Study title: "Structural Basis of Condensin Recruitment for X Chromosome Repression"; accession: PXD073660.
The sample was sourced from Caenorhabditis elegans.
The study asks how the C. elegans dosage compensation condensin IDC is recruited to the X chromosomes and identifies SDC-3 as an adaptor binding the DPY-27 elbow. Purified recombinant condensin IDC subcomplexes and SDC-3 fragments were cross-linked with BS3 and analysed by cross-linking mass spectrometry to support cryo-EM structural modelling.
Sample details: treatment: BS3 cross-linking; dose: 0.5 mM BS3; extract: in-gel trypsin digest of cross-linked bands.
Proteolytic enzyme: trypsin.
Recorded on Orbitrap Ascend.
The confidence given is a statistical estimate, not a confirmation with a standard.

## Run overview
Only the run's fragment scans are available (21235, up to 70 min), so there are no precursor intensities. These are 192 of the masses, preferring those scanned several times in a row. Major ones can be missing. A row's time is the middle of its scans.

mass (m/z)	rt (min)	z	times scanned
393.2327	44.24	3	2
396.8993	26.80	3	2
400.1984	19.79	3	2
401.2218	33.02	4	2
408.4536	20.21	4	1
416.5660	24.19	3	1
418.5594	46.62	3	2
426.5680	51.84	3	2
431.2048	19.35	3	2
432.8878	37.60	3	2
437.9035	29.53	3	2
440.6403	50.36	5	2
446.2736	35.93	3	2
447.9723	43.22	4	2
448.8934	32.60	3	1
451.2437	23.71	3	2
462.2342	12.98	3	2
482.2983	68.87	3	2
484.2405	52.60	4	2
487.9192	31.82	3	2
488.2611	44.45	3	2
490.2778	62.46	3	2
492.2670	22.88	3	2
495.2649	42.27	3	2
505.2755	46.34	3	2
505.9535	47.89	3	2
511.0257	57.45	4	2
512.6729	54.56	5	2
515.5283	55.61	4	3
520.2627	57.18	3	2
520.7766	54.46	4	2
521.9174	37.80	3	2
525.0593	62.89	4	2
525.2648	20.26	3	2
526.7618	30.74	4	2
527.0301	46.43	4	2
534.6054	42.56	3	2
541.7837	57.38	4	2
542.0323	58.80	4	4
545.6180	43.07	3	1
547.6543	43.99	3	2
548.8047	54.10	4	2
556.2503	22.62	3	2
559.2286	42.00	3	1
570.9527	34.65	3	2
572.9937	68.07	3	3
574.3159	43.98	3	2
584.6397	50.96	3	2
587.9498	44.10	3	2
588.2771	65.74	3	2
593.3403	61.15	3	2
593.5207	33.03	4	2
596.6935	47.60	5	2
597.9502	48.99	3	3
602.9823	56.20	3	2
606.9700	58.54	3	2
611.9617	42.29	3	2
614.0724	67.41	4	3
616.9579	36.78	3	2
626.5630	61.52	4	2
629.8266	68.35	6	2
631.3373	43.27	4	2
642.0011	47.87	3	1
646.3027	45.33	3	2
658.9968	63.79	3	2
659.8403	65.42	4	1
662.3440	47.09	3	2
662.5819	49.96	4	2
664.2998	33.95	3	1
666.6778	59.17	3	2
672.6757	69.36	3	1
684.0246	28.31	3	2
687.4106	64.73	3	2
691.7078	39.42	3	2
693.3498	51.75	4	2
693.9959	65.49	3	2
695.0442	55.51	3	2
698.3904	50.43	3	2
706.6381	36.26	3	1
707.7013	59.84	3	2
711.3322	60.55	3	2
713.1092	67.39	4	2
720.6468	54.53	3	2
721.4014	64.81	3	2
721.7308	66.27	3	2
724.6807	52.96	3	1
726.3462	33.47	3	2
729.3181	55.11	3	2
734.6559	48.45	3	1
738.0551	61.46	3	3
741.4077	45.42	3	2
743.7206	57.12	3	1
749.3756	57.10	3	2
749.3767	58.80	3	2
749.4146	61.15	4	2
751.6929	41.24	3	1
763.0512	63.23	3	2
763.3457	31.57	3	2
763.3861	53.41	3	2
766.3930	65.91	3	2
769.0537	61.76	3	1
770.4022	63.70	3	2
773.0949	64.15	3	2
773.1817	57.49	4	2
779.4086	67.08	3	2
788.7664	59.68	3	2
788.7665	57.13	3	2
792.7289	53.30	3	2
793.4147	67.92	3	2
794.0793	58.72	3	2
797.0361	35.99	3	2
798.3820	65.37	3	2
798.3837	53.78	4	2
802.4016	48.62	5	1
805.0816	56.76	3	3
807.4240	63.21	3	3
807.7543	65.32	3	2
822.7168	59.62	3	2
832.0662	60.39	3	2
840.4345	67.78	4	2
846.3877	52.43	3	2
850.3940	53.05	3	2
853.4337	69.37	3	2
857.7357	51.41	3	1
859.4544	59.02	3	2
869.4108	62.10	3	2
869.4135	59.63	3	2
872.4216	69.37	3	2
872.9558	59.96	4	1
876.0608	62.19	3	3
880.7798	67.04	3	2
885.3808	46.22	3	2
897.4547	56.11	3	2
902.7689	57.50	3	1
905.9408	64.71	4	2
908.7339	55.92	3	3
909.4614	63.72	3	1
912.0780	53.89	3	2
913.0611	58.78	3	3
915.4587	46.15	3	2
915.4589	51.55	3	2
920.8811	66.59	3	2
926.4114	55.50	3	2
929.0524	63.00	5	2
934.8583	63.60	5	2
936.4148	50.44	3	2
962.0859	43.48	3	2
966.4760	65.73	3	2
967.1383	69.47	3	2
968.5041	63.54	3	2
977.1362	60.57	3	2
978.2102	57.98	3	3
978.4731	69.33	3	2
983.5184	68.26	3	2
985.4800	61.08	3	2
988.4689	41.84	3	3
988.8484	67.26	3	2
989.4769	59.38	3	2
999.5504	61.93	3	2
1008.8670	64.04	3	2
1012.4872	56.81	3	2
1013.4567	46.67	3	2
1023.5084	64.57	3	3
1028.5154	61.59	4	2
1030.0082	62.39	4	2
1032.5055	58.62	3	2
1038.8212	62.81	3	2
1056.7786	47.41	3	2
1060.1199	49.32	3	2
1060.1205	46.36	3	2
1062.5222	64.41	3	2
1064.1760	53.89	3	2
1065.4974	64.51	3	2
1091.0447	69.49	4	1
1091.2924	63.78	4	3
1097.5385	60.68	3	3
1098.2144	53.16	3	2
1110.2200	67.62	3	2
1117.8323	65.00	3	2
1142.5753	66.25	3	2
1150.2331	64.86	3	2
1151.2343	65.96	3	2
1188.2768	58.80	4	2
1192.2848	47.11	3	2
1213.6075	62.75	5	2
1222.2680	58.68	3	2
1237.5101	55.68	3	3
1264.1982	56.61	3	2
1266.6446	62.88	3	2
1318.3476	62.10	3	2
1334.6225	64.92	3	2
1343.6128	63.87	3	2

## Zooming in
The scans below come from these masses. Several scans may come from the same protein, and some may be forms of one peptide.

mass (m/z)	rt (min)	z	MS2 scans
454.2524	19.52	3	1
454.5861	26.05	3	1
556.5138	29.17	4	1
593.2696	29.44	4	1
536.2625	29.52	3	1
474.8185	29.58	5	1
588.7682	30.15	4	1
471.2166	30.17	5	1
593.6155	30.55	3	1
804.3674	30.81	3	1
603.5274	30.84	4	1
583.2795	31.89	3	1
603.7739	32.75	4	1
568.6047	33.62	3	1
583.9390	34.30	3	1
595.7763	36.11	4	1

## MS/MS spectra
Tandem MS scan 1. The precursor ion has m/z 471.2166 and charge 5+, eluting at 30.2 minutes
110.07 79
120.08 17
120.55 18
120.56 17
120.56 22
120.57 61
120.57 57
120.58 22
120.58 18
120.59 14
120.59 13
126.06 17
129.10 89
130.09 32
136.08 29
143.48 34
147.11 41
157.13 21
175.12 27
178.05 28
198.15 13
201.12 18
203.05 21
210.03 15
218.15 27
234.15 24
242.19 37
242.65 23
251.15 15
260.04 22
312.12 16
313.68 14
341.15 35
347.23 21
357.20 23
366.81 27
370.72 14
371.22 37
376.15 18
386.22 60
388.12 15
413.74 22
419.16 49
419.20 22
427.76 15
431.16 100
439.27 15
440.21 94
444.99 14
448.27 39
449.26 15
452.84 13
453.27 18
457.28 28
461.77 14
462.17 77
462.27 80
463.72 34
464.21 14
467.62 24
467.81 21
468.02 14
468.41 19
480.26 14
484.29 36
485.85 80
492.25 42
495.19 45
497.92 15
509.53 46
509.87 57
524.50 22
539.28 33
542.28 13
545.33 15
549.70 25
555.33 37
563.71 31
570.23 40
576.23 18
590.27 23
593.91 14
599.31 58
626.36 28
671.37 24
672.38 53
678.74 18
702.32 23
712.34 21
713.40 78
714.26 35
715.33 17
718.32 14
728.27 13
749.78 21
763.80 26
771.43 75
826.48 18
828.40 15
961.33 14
Assigned peaks: 147.11: y1 | 234.15: y2 | 347.23: y3 | 484.29: y4 | 242.65: y4^2 | 555.33: y5 | 626.36: y6 | 313.68: y6^2 | 713.40: y7 | 357.20: y7^2 | 826.48: y8 | 413.74: y8^2 | 449.26: y9^2 | 497.92: y14^3 | 388.12: b3 | 431.16: b7^2 | 495.19: b8^2 | 563.71: b9^2 | 376.15: b9^3 | 419.16: b10^3 | 462.17: b11^3 | 728.27: b12^2 | 485.85: b12^3 | 763.80: b13^2 | 509.53: b13^3 | 576.23: b15^3 | 129.10: y1-H2O | 130.09: y1-NH3 | 467.62: p-H2O^5 | 467.81: p-NH3^5 | 110.07: imm(H) | 468.02: p-NH3^5 iso1 | 509.87: b13^3 iso1
Ranked matches:
1. M[Oxidation]E[Dehydrated]ESRDDQHEEAALSAAHLSK 25%
2. M[Oxidation]EE[Dehydrated]SRDDQHEEAALSAAHLSK 25%
3. M[Oxidation]EES[Dehydrated]RDDQHEEAALSAAHLSK 15%
4. M[Oxidation]EESRDD[Dehydrated]QHEEAALSAAHLSK 10%
5. another sequence or form 25%
The fragments leave the site open.
From: Mitotic chromosome and X-chromosome-associated protein mix-1 (mix-1, Q09591), if the peptide is right

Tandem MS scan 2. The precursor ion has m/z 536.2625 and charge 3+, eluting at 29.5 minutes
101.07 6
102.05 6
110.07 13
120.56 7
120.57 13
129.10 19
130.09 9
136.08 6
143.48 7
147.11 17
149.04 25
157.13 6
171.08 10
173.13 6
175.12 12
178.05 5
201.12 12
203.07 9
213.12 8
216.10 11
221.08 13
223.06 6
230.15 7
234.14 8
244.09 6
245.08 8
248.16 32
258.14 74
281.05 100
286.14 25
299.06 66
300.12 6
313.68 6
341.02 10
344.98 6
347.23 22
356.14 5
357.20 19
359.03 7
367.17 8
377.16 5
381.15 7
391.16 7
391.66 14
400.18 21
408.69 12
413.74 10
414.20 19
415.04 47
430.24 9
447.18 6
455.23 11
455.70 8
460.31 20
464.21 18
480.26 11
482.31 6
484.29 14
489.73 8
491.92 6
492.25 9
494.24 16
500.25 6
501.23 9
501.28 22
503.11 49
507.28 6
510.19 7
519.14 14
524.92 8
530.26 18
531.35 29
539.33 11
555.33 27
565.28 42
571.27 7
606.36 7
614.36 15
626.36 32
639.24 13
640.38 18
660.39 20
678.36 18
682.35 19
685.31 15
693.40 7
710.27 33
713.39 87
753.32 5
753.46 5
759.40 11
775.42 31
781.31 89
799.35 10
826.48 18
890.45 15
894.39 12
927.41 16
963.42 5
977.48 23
Assigned peaks: 147.11: y1 | 234.14: y2 | 347.23: y3 | 484.29: y4 | 555.33: y5 | 626.36: y6 | 313.68: y6^2 | 713.39: y7 | 357.20: y7^2 | 826.48: y8 | 413.74: y8^2 | 682.35: y13^2 | 455.23: y13^3 | 244.09: b2 | 381.15: b3 | 510.19: b4 | 639.24: b5 | 710.27: b6 | 781.31: b7 | 391.16: b7^2 | 894.39: b8 | 129.10: y1-H2O | 130.09: y1-NH3 | 963.42: b9-H2O | 216.10: a2 | 753.32: a7 | 530.26: p-H2O^3 | 367.17: SAAH internal | 101.07: imm(Q) | 102.05: imm(E) | 110.07: imm(H)
Ranked matches:
1. DQHEEAALSAAHLSK 90%
From: Mitotic chromosome and X-chromosome-associated protein mix-1 (mix-1, Q09591)

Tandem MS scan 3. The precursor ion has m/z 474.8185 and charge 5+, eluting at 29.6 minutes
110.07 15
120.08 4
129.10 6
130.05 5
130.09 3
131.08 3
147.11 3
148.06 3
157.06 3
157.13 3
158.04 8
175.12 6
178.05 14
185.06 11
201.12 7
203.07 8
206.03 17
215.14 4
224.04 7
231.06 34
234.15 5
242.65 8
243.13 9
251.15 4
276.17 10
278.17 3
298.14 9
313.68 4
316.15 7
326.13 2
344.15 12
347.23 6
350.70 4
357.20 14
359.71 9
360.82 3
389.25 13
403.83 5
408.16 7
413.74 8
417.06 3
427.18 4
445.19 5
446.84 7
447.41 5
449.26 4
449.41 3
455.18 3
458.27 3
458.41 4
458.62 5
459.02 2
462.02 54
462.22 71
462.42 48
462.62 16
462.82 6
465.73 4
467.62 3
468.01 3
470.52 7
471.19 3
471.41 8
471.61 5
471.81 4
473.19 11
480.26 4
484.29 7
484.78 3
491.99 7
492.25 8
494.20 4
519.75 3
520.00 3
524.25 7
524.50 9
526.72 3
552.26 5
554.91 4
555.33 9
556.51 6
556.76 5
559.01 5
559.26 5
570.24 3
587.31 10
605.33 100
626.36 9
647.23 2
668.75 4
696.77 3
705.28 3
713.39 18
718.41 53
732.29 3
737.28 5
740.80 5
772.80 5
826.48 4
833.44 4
Against scan 2, the neutral mass is about 763.29 Da heavier. The peaks in common include scan 2's y4, y5, y6, y6^2, y7, y7^2, y8 and y8^2. Moved by the same mass, divided by the ion's charge: that scan's b7^2 to 772.80 (b13^2 here).
Assigned peaks: 147.11: y1 | 234.15: y2 | 347.23: y3 | 484.29: y4 | 242.65: y4^2 | 555.33: y5 | 278.17: y5^2 | 626.36: y6 | 313.68: y6^2 | 713.39: y7 | 357.20: y7^2 | 826.48: y8 | 413.74: y8^2 | 276.17: y8^3 | 449.26: y9^2 | 484.78: y10^2 | 737.28: b12^2 | 772.80: b13^2 | 129.10: y1-H2O | 130.09: y1-NH3 | 462.02: p-CH4SO^5 | 471.41: p-NH3^5 | 110.07: imm(H) | 462.22: p-CH4SO^5 iso1 | 462.42: p-CH4SO^5 iso2 | 462.62: p-CH4SO^5 iso3 | 471.61: p-NH3^5 iso1 | 471.81: p-NH3^5 iso2
Ranked matches:
1. M[Oxidation]EESRDDQHEEAALSAAHLSK 99%
From: Mitotic chromosome and X-chromosome-associated protein mix-1 (mix-1, Q09591)

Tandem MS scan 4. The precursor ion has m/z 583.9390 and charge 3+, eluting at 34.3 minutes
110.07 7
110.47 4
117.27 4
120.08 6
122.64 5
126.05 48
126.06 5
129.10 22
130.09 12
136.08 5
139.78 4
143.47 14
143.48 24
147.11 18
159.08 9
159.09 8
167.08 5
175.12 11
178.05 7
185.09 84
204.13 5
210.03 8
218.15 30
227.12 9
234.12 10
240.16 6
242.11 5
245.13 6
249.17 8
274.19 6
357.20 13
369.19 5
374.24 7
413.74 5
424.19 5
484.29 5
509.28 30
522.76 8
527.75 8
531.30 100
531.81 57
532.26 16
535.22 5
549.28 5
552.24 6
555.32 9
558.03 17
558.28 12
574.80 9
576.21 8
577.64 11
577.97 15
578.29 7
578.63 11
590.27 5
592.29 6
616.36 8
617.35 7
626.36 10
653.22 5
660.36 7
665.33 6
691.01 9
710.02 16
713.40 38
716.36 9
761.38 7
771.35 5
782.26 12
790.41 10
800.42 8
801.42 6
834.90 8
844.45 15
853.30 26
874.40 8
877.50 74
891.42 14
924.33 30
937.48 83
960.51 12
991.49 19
Assigned peaks: 147.11: y1 | 484.29: y4 | 555.32: y5 | 626.36: y6 | 713.40: y7 | 357.20: y7^2 | 413.74: y8^2 | 653.22: b5 | 782.26: b6 | 853.30: b7 | 924.33: b8 | 129.10: y1-H2O | 130.09: y1-NH3 | 110.07: imm(H)
Ranked matches:
1. [Formyl]-DDQHEEAALSAAHLSK 45%
2. another sequence or form 55%
From: Mitotic chromosome and X-chromosome-associated protein mix-1 (mix-1, Q09591), if the peptide is right

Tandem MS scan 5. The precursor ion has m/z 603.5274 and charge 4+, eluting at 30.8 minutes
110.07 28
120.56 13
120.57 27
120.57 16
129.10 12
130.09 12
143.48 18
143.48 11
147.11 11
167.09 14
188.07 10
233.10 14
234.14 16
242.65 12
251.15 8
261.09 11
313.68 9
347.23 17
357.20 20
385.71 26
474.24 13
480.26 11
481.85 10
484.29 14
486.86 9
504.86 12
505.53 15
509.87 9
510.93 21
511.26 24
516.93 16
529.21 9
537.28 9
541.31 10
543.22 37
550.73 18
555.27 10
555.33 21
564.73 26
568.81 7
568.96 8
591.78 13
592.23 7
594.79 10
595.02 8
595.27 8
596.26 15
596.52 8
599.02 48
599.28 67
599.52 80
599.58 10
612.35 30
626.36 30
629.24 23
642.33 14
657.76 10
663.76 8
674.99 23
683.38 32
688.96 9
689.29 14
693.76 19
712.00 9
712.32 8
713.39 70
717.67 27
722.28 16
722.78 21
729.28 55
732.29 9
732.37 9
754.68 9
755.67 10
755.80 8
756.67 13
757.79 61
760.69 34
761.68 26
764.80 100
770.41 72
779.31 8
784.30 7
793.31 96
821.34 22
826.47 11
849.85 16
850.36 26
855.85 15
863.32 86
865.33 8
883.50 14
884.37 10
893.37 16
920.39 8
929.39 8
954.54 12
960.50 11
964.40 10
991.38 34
Assigned peaks: 147.11: y1 | 234.14: y2 | 347.23: y3 | 484.29: y4 | 242.65: y4^2 | 555.33: y5 | 626.36: y6 | 313.68: y6^2 | 713.39: y7 | 357.20: y7^2 | 826.47: y8 | 642.33: y12^2 | 474.24: y13^3 | 516.93: y14^3 | 555.27: y15^3 | 717.67: y19^3 | 760.69: y20^3 | 261.09: b2 | 863.32: b7 | 991.38: b8 | 564.73: b9^2 | 629.24: b10^2 | 722.28: b11^2 | 481.85: b11^3 | 757.79: b12^2 | 505.53: b12^3 | 793.31: b13^2 | 529.21: b13^3 | 849.85: b14^2 | 893.37: b15^2 | 964.40: b17^2 | 688.96: b18^3 | 755.67: b20^3 | 129.10: y1-H2O | 130.09: y1-NH3 | 568.81: y11-H2O^2 | 784.30: b13-H2O^2 | 884.37: b15-H2O^2 | 233.10: a2 | 599.02: p-H2O^4 | 599.28: p-NH3^4 | 251.15: HL internal | 110.07: imm(H) | 599.52: p-NH3^4 iso1 | 689.29: b18^3 iso1 | 722.78: b11^2 iso1 | 850.36: b14^2 iso1
Ranked matches:
1. MEESRDDQHEE[Carbamidomethyl]AALSAAHLSK 20%
2. MEESRDDQHE[Carbamidomethyl]EAALSAAHLSK 15%
3. MEESRDDQHEEAALSAAH[Carbamidomethyl]LSK 10%
4. another sequence or form 55%
The fragments leave the site open.
From: Mitotic chromosome and X-chromosome-associated protein mix-1 (mix-1, Q09591), if the peptide is right

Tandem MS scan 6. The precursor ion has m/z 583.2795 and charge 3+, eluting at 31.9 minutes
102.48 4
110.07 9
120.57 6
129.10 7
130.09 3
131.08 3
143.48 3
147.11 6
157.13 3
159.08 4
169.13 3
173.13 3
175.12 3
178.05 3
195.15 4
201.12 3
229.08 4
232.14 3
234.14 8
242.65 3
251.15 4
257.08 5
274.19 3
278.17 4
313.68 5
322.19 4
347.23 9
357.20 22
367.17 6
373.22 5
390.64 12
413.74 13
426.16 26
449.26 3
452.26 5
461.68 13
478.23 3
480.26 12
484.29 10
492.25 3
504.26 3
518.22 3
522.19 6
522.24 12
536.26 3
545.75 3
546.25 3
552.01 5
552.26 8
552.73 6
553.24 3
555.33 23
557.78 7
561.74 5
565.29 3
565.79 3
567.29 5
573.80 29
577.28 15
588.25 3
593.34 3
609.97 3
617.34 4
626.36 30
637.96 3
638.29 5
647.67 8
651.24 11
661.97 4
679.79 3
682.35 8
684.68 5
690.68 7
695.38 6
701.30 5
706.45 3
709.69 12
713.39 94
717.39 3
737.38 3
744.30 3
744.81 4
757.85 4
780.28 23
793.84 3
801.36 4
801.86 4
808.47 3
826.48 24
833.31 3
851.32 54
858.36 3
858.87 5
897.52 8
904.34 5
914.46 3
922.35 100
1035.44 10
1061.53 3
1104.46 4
Against scan 2, this peptide measures about 141.05 Da heavier. The peaks in common include scan 2's y5, y6, y6^2, y7, y7^2, y8, y8^2 and y13^2. Moved by the same mass: scan 2's b3 to 522.19 (b4 here), b4 to 651.24 (b5 here), b5 to 780.28 (b6 here), b6 to 851.32 (b7 here), b7 to 922.35 (b8 here).
Assigned peaks: 147.11: y1 | 234.14: y2 | 347.23: y3 | 484.29: y4 | 242.65: y4^2 | 555.33: y5 | 278.17: y5^2 | 626.36: y6 | 313.68: y6^2 | 713.39: y7 | 357.20: y7^2 | 826.48: y8 | 413.74: y8^2 | 897.52: y9 | 449.26: y9^2 | 682.35: y13^2 | 536.26: y15^3 | 257.08: b2 | 522.19: b4 | 651.24: b5 | 780.28: b6 | 390.64: b6^2 | 851.32: b7 | 426.16: b7^2 | 922.35: b8 | 461.68: b8^2 | 1035.44: b9 | 518.22: b9^2 | 561.74: b10^2 | 701.30: b13^2 | 757.85: b14^2 | 801.36: b15^2 | 129.10: y1-H2O | 130.09: y1-NH3 | 695.38: y7-H2O | 808.47: y8-H2O | 737.38: y14-H2O^2 | 833.31: b7-H2O | 904.34: b8-H2O | 1104.46: b10-H2O | 552.73: b10-H2O^2 | 588.25: b11-H2O^2 | 229.08: a2 | 577.28: p-H2O^3 | 131.08: SA-CO internal | 159.08: SA internal | 173.13: LS-CO internal | 201.12: LS internal | 251.15: HL internal | 322.19: AHL internal | 367.17: SAAH internal | 110.07: imm(H) | 801.86: b15^2 iso1
Ranked matches:
1. [Delta:H(2)C(2)]-DDQHEEAALSAAHLSK 85%
2. another sequence or form 15%
From: Mitotic chromosome and X-chromosome-associated protein mix-1 (mix-1, Q09591)

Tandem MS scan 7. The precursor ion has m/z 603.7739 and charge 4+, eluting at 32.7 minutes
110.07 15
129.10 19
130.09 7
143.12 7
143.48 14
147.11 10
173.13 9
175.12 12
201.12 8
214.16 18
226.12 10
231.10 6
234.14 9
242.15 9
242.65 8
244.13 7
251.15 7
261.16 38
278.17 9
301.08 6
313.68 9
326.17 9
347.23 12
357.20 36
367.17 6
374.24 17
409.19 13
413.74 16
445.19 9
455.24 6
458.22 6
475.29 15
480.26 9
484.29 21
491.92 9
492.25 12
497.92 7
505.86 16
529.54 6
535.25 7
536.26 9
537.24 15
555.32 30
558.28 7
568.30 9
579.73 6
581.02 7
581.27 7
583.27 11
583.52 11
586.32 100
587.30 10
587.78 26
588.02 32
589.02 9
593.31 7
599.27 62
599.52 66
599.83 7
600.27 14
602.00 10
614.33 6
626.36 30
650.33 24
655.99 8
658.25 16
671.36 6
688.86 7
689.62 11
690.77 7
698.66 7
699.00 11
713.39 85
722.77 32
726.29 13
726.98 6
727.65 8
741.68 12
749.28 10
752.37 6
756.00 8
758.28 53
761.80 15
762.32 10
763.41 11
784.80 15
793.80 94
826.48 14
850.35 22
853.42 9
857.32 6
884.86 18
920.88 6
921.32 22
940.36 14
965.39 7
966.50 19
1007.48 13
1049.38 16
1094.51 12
Against scan 3, this peptide measures about 42.01 Da heavier. Shared peaks include scan 3's y5, y5^2, y6, y6^2, y7, y7^2, y8 and y8^2. Shifted by that mass, divided by the ion's charge: that scan's b12^2 to 758.28, b13^2 to 793.80.
Assigned peaks: 147.11: y1 | 234.14: y2 | 347.23: y3 | 484.29: y4 | 242.65: y4^2 | 555.32: y5 | 278.17: y5^2 | 626.36: y6 | 313.68: y6^2 | 713.39: y7 | 357.20: y7^2 | 826.48: y8 | 413.74: y8^2 | 455.24: y13^3 | 497.92: y14^3 | 536.26: y15^3 | 698.66: y19^3 | 741.68: y20^3 | 921.32: b7 | 1049.38: b8 | 658.25: b10^2 | 722.77: b11^2 | 758.28: b12^2 | 505.86: b12^3 | 793.80: b13^2 | 529.54: b13^3 | 850.35: b14^2 | 726.98: b19^3 | 756.00: b20^3 | 129.10: y1-H2O | 130.09: y1-NH3 | 301.08: b2-H2O | 857.32: b7-CH4SO | 749.28: b12-H2O^2 | 784.80: b13-H2O^2 | 884.86: b15-H2O^2 | 587.78: p-CH4SO^4 | 599.27: p-H2O^4 | 599.52: p-NH3^4 | 173.13: LS-CO internal | 201.12: LS internal | 251.15: HL internal | 367.17: SAAH internal | 110.07: imm(H) | 588.02: p-CH4SO^4 iso1 | 699.00: y19^3 iso1
Ranked matches:
1. [Acetyl]-M[Oxidation]EESRDDQHEEAALSAAHLSK 85%
2. another sequence or form 15%
From: Mitotic chromosome and X-chromosome-associated protein mix-1 (mix-1, Q09591)

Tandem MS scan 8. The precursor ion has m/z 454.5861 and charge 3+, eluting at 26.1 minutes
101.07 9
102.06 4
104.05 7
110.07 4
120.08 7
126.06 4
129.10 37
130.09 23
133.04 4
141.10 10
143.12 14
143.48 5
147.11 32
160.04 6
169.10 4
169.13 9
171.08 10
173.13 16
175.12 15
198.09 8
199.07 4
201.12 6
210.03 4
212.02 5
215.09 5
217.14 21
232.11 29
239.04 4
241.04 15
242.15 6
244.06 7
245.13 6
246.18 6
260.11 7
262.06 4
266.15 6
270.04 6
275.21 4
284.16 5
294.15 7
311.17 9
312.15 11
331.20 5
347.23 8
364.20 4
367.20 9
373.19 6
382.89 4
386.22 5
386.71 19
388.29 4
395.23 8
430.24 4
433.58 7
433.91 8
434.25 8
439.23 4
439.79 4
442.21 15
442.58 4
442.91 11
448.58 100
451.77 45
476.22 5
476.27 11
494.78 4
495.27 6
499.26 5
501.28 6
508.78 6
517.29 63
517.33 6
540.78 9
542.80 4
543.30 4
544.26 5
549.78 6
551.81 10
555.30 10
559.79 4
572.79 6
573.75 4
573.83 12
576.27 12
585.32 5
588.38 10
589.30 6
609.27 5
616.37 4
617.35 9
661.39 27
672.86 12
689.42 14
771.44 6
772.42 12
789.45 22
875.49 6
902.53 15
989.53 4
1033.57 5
Assigned peaks: 147.11: y1 | 246.18: y2 | 347.23: y3 | 476.27: y4 | 661.39: y5 | 331.20: y5^2 | 789.45: y6 | 395.23: y6^2 | 902.53: y7 | 451.77: y7^2 | 1033.57: y8 | 517.29: y8^2 | 573.83: y9^2 | 382.89: y9^3 | 617.35: y10^2 | 129.10: y1-H2O | 130.09: y1-NH3 | 771.44: y6-H2O | 772.42: y6-NH3 | 386.22: y6-H2O^2 | 386.71: y6-NH3^2 | 508.78: y8-NH3^2 | 198.09: b2-H2O | 199.07: b2-NH3 | 311.17: b3-H2O | 312.15: b3-NH3 | 442.21: b4-H2O | 555.30: b5-H2O | 499.26: b8-H2O^2 | 549.78: b9-H2O^2 | 101.07: a1 | 448.58: p-H2O^3 | 173.13: SI-CO internal | 201.12: SI internal | 217.14: IM-CO internal | 242.15: LQ internal | 245.13: IM internal | 373.19: MLQ internal | 102.06: imm(E) | 104.05: imm(M)
Ranked matches:
1. QSIMLQK[Carbamidomethyl]ETVK 90%
From: Mitotic chromosome and X-chromosome-associated protein mix-1 (mix-1, Q09591)

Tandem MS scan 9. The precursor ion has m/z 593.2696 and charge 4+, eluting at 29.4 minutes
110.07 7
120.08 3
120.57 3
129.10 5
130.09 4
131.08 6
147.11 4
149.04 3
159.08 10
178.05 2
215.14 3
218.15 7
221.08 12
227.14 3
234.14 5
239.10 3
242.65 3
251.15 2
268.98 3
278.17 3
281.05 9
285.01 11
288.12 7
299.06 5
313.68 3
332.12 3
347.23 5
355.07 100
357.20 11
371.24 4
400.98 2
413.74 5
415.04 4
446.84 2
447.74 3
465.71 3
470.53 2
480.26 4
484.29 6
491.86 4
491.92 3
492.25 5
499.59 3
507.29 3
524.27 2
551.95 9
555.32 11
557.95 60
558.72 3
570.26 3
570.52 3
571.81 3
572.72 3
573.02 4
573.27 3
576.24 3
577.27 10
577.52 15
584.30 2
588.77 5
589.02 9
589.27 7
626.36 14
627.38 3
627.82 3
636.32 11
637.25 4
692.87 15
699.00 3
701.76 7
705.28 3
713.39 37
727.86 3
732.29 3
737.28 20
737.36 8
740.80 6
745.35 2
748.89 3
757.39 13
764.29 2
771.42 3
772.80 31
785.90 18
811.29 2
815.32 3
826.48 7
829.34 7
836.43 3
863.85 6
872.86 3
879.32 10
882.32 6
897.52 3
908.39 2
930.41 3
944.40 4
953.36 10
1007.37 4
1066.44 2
Same neutral mass as scan 3, at another charge and at about the same time. Shared peaks include scan 3's y5, y5^2, y6, y6^2, y7, y7^2, y8 and y8^2.
Assigned peaks: 147.11: y1 | 234.14: y2 | 347.23: y3 | 484.29: y4 | 242.65: y4^2 | 555.32: y5 | 278.17: y5^2 | 626.36: y6 | 313.68: y6^2 | 713.39: y7 | 357.20: y7^2 | 826.48: y8 | 413.74: y8^2 | 897.52: y9 | 764.29: b6 | 879.32: b7 | 1007.37: b8 | 572.72: b9^2 | 637.25: b10^2 | 701.76: b11^2 | 737.28: b12^2 | 491.86: b12^3 | 772.80: b13^2 | 829.34: b14^2 | 872.86: b15^2 | 129.10: y1-H2O | 130.09: y1-NH3 | 815.32: b7-CH4SO | 863.85: b15-H2O^2 | 577.27: p-CH4SO^4 | 588.77: p-H2O^4 | 589.02: p-NH3^4 | 110.07: imm(H) | 577.52: p-CH4SO^4 iso1 | 589.27: p-NH3^4 iso1
Ranked matches:
1. M[Oxidation]EESRDDQHEEAALSAAHLSK 99%
From: Mitotic chromosome and X-chromosome-associated protein mix-1 (mix-1, Q09591)

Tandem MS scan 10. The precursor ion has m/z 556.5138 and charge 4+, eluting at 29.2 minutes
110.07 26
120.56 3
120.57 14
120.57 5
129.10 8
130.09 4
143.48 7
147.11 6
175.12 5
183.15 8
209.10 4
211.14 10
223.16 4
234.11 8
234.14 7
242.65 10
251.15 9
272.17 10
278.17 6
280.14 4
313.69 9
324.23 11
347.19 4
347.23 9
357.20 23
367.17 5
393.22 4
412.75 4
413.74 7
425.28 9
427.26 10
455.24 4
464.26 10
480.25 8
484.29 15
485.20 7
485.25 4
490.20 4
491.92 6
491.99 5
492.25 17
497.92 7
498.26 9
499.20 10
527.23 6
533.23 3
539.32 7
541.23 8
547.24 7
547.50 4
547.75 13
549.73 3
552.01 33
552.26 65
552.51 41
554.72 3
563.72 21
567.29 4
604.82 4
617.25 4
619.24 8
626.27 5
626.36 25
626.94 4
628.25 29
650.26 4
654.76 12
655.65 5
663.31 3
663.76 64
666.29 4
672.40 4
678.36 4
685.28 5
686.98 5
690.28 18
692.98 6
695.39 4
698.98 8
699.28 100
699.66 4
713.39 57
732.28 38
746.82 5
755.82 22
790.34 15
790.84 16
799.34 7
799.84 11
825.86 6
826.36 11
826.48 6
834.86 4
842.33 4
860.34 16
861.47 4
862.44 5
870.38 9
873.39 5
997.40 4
Relative to scan 2, this peptide measures about 616.26 Da heavier. Shared peaks include scan 2's y4, y6, y6^2, y7, y7^2, y8, y8^2 and y13^3. Shifted by that mass, divided by the ion's charge: scan 2's b2 to 860.34 (b7 here), b3 to 997.40 (b8 here), b7^2 to 699.28 (b12^2 here).
Assigned peaks: 147.11: y1 | 234.14: y2 | 347.23: y3 | 484.29: y4 | 242.65: y4^2 | 278.17: y5^2 | 626.36: y6 | 313.69: y6^2 | 713.39: y7 | 357.20: y7^2 | 826.48: y8 | 413.74: y8^2 | 455.24: y13^3 | 497.92: y14^3 | 655.65: y18^3 | 491.99: y18^4 | 617.25: b5 | 732.28: b6 | 860.34: b7 | 997.40: b8 | 499.20: b8^2 | 563.72: b9^2 | 628.25: b10^2 | 663.76: b11^2 | 699.28: b12^2 | 755.82: b13^2 | 799.34: b14^2 | 533.23: b14^3 | 834.86: b15^2 | 870.38: b16^2 | 626.27: b17^3 | 692.98: b19^3 | 129.10: y1-H2O | 130.09: y1-NH3 | 695.39: y7-H2O | 604.82: y12-H2O^2 | 842.33: b7-H2O | 490.20: b8-H2O^2 | 554.72: b9-H2O^2 | 619.24: b10-H2O^2 | 654.76: b11-H2O^2 | 690.28: b12-H2O^2 | 746.82: b13-H2O^2 | 790.34: b14-H2O^2 | 825.86: b15-H2O^2 | 552.01: p-H2O^4 | 552.26: p-NH3^4 | 209.10: AH internal | 223.16: HL-CO internal | 251.15: HL internal | 280.14: AAH internal | 367.17: SAAH internal | 393.22: AAHL internal | 110.07: imm(H) | 498.26: y14^3 iso1 | 552.51: p-NH3^4 iso1 | 790.84: b14-H2O^2 iso1 | 799.84: b14^2 iso1 | 826.36: b15-H2O^2 iso1
Ranked matches:
1. EESRDDQHEEAALSAAHLSK 99%
From: Mitotic chromosome and X-chromosome-associated protein mix-1 (mix-1, Q09591)

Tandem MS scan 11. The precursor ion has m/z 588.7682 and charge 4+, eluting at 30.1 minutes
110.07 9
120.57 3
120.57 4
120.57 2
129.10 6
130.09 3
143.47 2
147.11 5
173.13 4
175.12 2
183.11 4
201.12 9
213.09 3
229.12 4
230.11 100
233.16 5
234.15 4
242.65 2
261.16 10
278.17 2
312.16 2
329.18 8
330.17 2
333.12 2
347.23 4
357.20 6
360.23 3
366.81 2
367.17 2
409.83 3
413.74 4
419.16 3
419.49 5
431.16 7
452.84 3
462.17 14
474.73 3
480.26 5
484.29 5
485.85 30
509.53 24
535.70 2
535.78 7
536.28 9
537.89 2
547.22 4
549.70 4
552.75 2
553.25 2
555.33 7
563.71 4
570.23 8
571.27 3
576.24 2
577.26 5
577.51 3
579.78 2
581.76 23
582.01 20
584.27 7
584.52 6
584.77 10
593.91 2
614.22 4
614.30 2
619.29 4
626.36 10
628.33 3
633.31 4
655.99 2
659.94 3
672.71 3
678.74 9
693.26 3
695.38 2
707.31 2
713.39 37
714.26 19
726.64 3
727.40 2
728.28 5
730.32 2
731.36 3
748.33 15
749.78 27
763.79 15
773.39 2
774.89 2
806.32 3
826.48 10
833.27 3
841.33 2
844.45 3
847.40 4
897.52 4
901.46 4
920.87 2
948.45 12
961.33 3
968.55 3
Assigned peaks: 147.11: y1 | 234.15: y2 | 347.23: y3 | 484.29: y4 | 242.65: y4^2 | 555.33: y5 | 278.17: y5^2 | 626.36: y6 | 713.39: y7 | 357.20: y7^2 | 826.48: y8 | 413.74: y8^2 | 897.52: y9 | 968.55: y10 | 431.16: b7^2 | 563.71: b9^2 | 419.16: b10^3 | 462.17: b11^3 | 728.28: b12^2 | 485.85: b12^3 | 763.79: b13^2 | 509.53: b13^3 | 547.22: b14^3 | 576.24: b15^3 | 129.10: y1-H2O | 130.09: y1-NH3 | 695.38: y7-H2O | 213.09: b2-CH4SO | 614.22: b5-NH3 | 584.27: p-H2O^4 | 584.52: p-NH3^4 | 230.11: SAA internal | 367.17: SAAH internal | 110.07: imm(H) | 419.49: b10^3 iso1 | 584.77: p-NH3^4 iso1
Ranked matches:
1. M[Oxidation]EES[Dehydrated]RDDQHEEAALSAAHLSK 25%
2. M[Oxidation]EESRDD[Dehydrated]QHEEAALSAAHLSK 15%
3. M[Oxidation]EESRD[Dehydrated]DQHEEAALSAAHLSK 15%
4. M[Oxidation]E[Dehydrated]ESRDDQHEEAALSAAHLSK 15%
5. another sequence or form 30%
The fragments leave the site open.
From: Mitotic chromosome and X-chromosome-associated protein mix-1 (mix-1, Q09591), if the peptide is right

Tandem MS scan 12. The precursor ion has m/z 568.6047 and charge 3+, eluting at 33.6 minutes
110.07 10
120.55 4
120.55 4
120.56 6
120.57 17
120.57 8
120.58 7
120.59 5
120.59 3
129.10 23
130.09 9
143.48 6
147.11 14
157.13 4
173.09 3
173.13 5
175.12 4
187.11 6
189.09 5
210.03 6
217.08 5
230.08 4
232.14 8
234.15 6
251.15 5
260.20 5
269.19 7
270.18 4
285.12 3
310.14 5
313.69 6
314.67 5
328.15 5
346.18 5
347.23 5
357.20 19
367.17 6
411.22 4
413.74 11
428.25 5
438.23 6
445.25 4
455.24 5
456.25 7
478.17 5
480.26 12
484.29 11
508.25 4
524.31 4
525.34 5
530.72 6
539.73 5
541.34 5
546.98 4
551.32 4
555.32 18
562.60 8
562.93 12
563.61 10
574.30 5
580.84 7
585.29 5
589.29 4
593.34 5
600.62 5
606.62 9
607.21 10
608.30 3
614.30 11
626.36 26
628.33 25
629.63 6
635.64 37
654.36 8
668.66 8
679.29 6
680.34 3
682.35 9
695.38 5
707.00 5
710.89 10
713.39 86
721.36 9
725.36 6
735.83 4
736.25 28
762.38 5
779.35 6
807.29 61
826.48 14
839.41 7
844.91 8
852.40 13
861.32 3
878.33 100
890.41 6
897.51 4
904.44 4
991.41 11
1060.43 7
Assigned peaks: 147.11: y1 | 234.15: y2 | 347.23: y3 | 484.29: y4 | 555.32: y5 | 626.36: y6 | 313.69: y6^2 | 713.39: y7 | 357.20: y7^2 | 826.48: y8 | 413.74: y8^2 | 897.51: y9 | 682.35: y13^2 | 455.24: y13^3 | 478.17: b4 | 607.21: b5 | 736.25: b6 | 807.29: b7 | 878.33: b8 | 991.41: b9 | 539.73: b10^2 | 679.29: b13^2 | 735.83: b14^2 | 779.35: b15^2 | 129.10: y1-H2O | 130.09: y1-NH3 | 695.38: y7-H2O | 1060.43: b10-H2O | 530.72: b10-H2O^2 | 562.60: p-H2O^3 | 562.93: p-NH3^3 | 852.40: p^2 | 251.15: HL internal | 367.17: SAAH internal | 110.07: imm(H)
Ranked matches:
1. D[Dehydrated]DQHEEAALSAAHLSK 45%
2. DD[Dehydrated]QHEEAALSAAHLSK 45%
The fragments leave the site open.
From: Mitotic chromosome and X-chromosome-associated protein mix-1 (mix-1, Q09591)

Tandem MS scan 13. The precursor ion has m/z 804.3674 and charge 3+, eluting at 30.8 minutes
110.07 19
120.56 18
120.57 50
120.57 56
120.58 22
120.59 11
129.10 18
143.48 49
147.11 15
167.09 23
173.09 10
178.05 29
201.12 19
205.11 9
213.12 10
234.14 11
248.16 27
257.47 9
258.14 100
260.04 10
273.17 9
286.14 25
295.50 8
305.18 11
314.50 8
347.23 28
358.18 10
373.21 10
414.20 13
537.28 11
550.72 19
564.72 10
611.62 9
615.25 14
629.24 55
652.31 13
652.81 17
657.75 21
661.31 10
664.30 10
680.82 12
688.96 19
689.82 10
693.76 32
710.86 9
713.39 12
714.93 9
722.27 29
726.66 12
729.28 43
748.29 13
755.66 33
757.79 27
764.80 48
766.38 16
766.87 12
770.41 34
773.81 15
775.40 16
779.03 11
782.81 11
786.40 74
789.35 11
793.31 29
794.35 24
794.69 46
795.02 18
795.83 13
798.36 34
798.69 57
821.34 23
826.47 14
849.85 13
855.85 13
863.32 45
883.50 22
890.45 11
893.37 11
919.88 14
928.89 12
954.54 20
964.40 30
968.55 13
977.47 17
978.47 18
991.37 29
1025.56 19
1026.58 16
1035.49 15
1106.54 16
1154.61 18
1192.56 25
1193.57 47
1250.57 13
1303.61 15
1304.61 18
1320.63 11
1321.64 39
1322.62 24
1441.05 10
Assigned peaks: 147.11: y1 | 234.14: y2 | 347.23: y3 | 713.39: y7 | 826.47: y8 | 968.55: y10 | 1154.61: y11 | 710.86: y13^2 | 748.29: b6 | 863.32: b7 | 991.37: b8 | 564.72: b9^2 | 629.24: b10^2 | 722.27: b11^2 | 757.79: b12^2 | 793.31: b13^2 | 849.85: b14^2 | 893.37: b15^2 | 928.89: b16^2 | 964.40: b17^2 | 129.10: y1-H2O | 766.38: y14-NH3^2 | 615.25: b5-H2O | 919.88: b16-H2O^2 | 798.36: p-H2O^3 | 798.69: p-NH3^3 | 110.07: imm(H)
Ranked matches:
1. MEESRDDQHEE[Carbamidomethyl]AALSAAHLSK 35%
2. MEESRDDQHEEAALSAAH[Carbamidomethyl]LSK 10%
3. another sequence or form 55%
The fragments leave the site open.
From: Mitotic chromosome and X-chromosome-associated protein mix-1 (mix-1, Q09591), if the peptide is right

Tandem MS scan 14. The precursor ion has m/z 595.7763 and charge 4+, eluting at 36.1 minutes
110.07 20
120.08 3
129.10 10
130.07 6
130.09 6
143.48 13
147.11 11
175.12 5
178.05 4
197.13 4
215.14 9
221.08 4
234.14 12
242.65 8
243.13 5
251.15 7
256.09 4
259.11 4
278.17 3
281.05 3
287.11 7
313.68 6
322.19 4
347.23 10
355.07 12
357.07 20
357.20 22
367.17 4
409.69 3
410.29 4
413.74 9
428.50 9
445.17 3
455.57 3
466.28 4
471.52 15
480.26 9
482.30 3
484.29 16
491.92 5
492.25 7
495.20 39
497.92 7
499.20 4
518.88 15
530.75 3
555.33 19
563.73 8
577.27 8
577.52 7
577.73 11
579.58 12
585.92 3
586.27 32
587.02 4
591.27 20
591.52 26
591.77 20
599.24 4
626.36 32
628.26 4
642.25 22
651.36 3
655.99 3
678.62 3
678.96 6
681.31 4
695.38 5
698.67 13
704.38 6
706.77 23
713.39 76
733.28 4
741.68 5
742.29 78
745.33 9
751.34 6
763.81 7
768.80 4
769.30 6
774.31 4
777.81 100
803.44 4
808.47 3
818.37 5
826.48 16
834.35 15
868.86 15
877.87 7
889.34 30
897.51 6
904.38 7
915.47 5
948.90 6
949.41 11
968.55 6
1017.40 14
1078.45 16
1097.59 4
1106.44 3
Relative to scan 6, this peptide measures about 632.26 Da heavier. The peaks in common include scan 6's y5^2, y6, y6^2, y7, y7^2, y8, y8^2 and y9. Moved by the same mass, divided by the ion's charge: scan 6's b2 to 889.34 (b7 here), b6^2 to 706.77 (b11^2 here), b7^2 to 742.29 (b12^2 here), b8^2 to 777.81 (b13^2 here), b9^2 to 834.35 (b14^2 here).
Assigned peaks: 147.11: y1 | 234.14: y2 | 347.23: y3 | 484.29: y4 | 242.65: y4^2 | 555.33: y5 | 278.17: y5^2 | 626.36: y6 | 313.68: y6^2 | 713.39: y7 | 357.20: y7^2 | 826.48: y8 | 413.74: y8^2 | 897.51: y9 | 968.55: y10 | 1097.59: y11 | 497.92: y14^3 | 698.67: y19^3 | 741.68: y20^3 | 287.11: b2 | 774.31: b6 | 889.34: b7 | 445.17: b7^2 | 1017.40: b8 | 577.73: b9^2 | 642.25: b10^2 | 428.50: b10^3 | 706.77: b11^2 | 471.52: b11^3 | 742.29: b12^2 | 495.20: b12^3 | 777.81: b13^2 | 518.88: b13^3 | 834.35: b14^2 | 877.87: b15^2 | 948.90: b17^2 | 678.62: b18^3 | 745.33: b20^3 | 129.10: y1-H2O | 130.09: y1-NH3 | 466.28: y4-H2O | 695.38: y7-H2O | 808.47: y8-H2O | 733.28: b12-H2O^2 | 768.80: b13-H2O^2 | 769.30: b13-NH3^2 | 868.86: b15-H2O^2 | 904.38: b16-H2O^2 | 130.07: a1 | 259.11: a2 | 591.27: p-H2O^4 | 591.52: p-NH3^4 | 251.15: HL internal | 322.19: AHL internal | 367.17: SAAH internal | 110.07: imm(H) | 591.77: p-NH3^4 iso1 | 678.96: b18^3 iso1 | 949.41: b17^2 iso1
Ranked matches:
1. [Delta:H(2)C(2)]-MEESRDDQHEEAALSAAHLSK 85%
2. another sequence or form 15%
From: Mitotic chromosome and X-chromosome-associated protein mix-1 (mix-1, Q09591)

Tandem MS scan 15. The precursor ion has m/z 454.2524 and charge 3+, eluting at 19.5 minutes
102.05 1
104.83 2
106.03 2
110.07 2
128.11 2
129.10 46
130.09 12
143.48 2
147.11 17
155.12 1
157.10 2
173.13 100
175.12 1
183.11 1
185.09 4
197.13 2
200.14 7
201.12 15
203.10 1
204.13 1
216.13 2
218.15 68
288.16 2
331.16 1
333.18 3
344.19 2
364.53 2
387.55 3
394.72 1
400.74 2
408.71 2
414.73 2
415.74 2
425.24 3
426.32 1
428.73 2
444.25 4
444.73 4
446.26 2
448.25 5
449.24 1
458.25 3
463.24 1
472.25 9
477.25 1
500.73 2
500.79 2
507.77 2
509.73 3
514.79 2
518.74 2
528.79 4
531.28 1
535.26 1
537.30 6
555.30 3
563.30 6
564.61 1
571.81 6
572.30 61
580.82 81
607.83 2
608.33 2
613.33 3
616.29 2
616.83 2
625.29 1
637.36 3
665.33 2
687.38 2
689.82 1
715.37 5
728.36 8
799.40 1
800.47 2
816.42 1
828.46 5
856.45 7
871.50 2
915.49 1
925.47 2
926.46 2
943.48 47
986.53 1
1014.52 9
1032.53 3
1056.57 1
Assigned peaks: 147.11: y1 | 218.15: y2 | 333.18: y3 | 446.26: y4 | 415.74: y7^2 | 537.30: y9^2 | 580.82: y10^2 | 387.55: y10^3 | 637.36: y11^2 | 425.24: y11^3 | 201.12: b2 | 288.16: b3 | 531.28: b5 | 687.38: b6 | 344.19: b6^2 | 816.42: b7 | 408.71: b7^2 | 915.49: b8 | 458.25: b8^2 | 514.79: b9^2 | 572.30: b10^2 | 607.83: b11^2 | 129.10: y1-H2O | 130.09: y1-NH3 | 200.14: y2-H2O | 1056.57: y9-NH3 | 528.79: y9-NH3^2 | 571.81: y10-H2O^2 | 183.11: b2-H2O | 799.40: b7-NH3 | 449.24: b8-H2O^2 | 563.30: b10-H2O^2 | 173.13: a2 | 448.25: p-H2O^3 | 216.13: SK internal | 331.16: SKD internal | 102.05: imm(E) | 608.33: b11^2 iso1
Ranked matches:
1. SLSKDREVLDAK 99%
From: Mitotic chromosome and X-chromosome-associated protein mix-1 (mix-1, Q09591)

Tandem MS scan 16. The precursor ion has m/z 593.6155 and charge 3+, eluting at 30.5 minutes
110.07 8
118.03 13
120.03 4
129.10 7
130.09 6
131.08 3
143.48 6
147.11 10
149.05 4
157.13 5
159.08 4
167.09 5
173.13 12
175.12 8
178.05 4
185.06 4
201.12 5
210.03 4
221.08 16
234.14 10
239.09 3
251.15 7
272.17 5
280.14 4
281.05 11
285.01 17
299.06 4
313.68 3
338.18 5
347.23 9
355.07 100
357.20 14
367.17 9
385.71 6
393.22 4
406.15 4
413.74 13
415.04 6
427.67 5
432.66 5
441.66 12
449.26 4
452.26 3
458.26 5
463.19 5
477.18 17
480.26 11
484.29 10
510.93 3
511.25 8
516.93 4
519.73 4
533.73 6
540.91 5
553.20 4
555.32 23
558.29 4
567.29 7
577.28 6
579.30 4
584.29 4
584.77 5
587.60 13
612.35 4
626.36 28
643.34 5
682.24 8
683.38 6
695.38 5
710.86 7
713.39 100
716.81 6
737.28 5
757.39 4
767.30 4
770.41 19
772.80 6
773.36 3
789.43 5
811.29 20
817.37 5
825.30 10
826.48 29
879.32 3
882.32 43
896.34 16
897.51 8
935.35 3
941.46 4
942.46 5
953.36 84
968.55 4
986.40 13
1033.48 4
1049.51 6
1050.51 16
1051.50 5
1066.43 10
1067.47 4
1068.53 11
Compared with scan 6, this peptide measures about 31.01 Da heavier. Shared peaks include that scan's y6, y6^2, y7, y7^2, y8, y8^2, y9 and y9^2. Moved by the same mass, divided by the ion's charge: scan 6's b4 to 553.20, b5 to 682.24, b6 to 811.29, b6^2 to 406.15, b7 to 882.32.
Assigned peaks: 147.11: y1 | 234.14: y2 | 347.23: y3 | 484.29: y4 | 555.32: y5 | 626.36: y6 | 313.68: y6^2 | 713.39: y7 | 357.20: y7^2 | 826.48: y8 | 413.74: y8^2 | 897.51: y9 | 449.26: y9^2 | 968.55: y10 | 710.86: y13^2 | 516.93: y14^3 | 553.20: b4 | 682.24: b5 | 811.29: b6 | 406.15: b6^2 | 882.32: b7 | 441.66: b7^2 | 953.36: b8 | 477.18: b8^2 | 1066.43: b9 | 533.73: b9^2 | 716.81: b13^2 | 129.10: y1-H2O | 130.09: y1-NH3 | 695.38: y7-H2O | 432.66: b7-H2O^2 | 935.35: b8-H2O | 131.08: SA-CO internal | 159.08: SA internal | 173.13: LS-CO internal | 201.12: LS internal | 251.15: HL internal | 280.14: AAH internal | 338.18: HLS internal | 367.17: SAAH internal | 393.22: AAHL internal | 110.07: imm(H)
Ranked matches:
1. DDQH[Carbamidomethyl]EEAALSAAHLSK 65%
2. another sequence or form 35%
From: Mitotic chromosome and X-chromosome-associated protein mix-1 (mix-1, Q09591), if the peptide is right

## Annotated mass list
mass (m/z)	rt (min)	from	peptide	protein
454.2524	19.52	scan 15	SLSKDREVLDAK	mix-1
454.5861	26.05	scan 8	QSIMLQK[Carbamidomethyl]ETVK	mix-1
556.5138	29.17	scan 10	EESRDDQHEEAALSAAHLSK	mix-1
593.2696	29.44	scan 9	M[Oxidation]EESRDDQHEEAALSAAHLSK	mix-1
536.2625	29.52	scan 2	DQHEEAALSAAHLSK	mix-1
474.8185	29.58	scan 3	M[Oxidation]EESRDDQHEEAALSAAHLSK	mix-1
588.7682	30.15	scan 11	M[Oxidation]EES[Dehydrated]RDDQHEEAALSAAHLSK (only a guess)	mix-1, if the peptide is right
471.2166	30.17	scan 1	M[Oxidation]E[Dehydrated]ESRDDQHEEAALSAAHLSK (only a guess)	mix-1, if the peptide is right
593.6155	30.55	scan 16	DDQH[Carbamidomethyl]EEAALSAAHLSK (uncertain)	mix-1, if the peptide is right
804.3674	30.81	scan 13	MEESRDDQHEE[Carbamidomethyl]AALSAAHLSK (only a guess)	mix-1, if the peptide is right
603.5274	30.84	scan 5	MEESRDDQHEE[Carbamidomethyl]AALSAAHLSK (only a guess)	mix-1, if the peptide is right
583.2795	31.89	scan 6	[Delta:H(2)C(2)]-DDQHEEAALSAAHLSK	mix-1
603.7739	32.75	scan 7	[Acetyl]-M[Oxidation]EESRDDQHEEAALSAAHLSK	mix-1
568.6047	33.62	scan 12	D[Dehydrated]DQHEEAALSAAHLSK (site uncertain)	mix-1
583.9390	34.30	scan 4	[Formyl]-DDQHEEAALSAAHLSK (only a guess)	mix-1, if the peptide is right
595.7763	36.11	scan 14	[Delta:H(2)C(2)]-MEESRDDQHEEAALSAAHLSK	mix-1

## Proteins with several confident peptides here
- Scans 2, 3, 6, 7, 8, 9, 10, 12, 14 and 15: 6 peptides of Mitotic chromosome and X-chromosome-associated protein mix-1 (mix-1, Q09591). These scans cover residues 285-316 and 336-347 of its 1244 residues. Scans 1, 4, 5, 11, 13 and 16 may belong here too.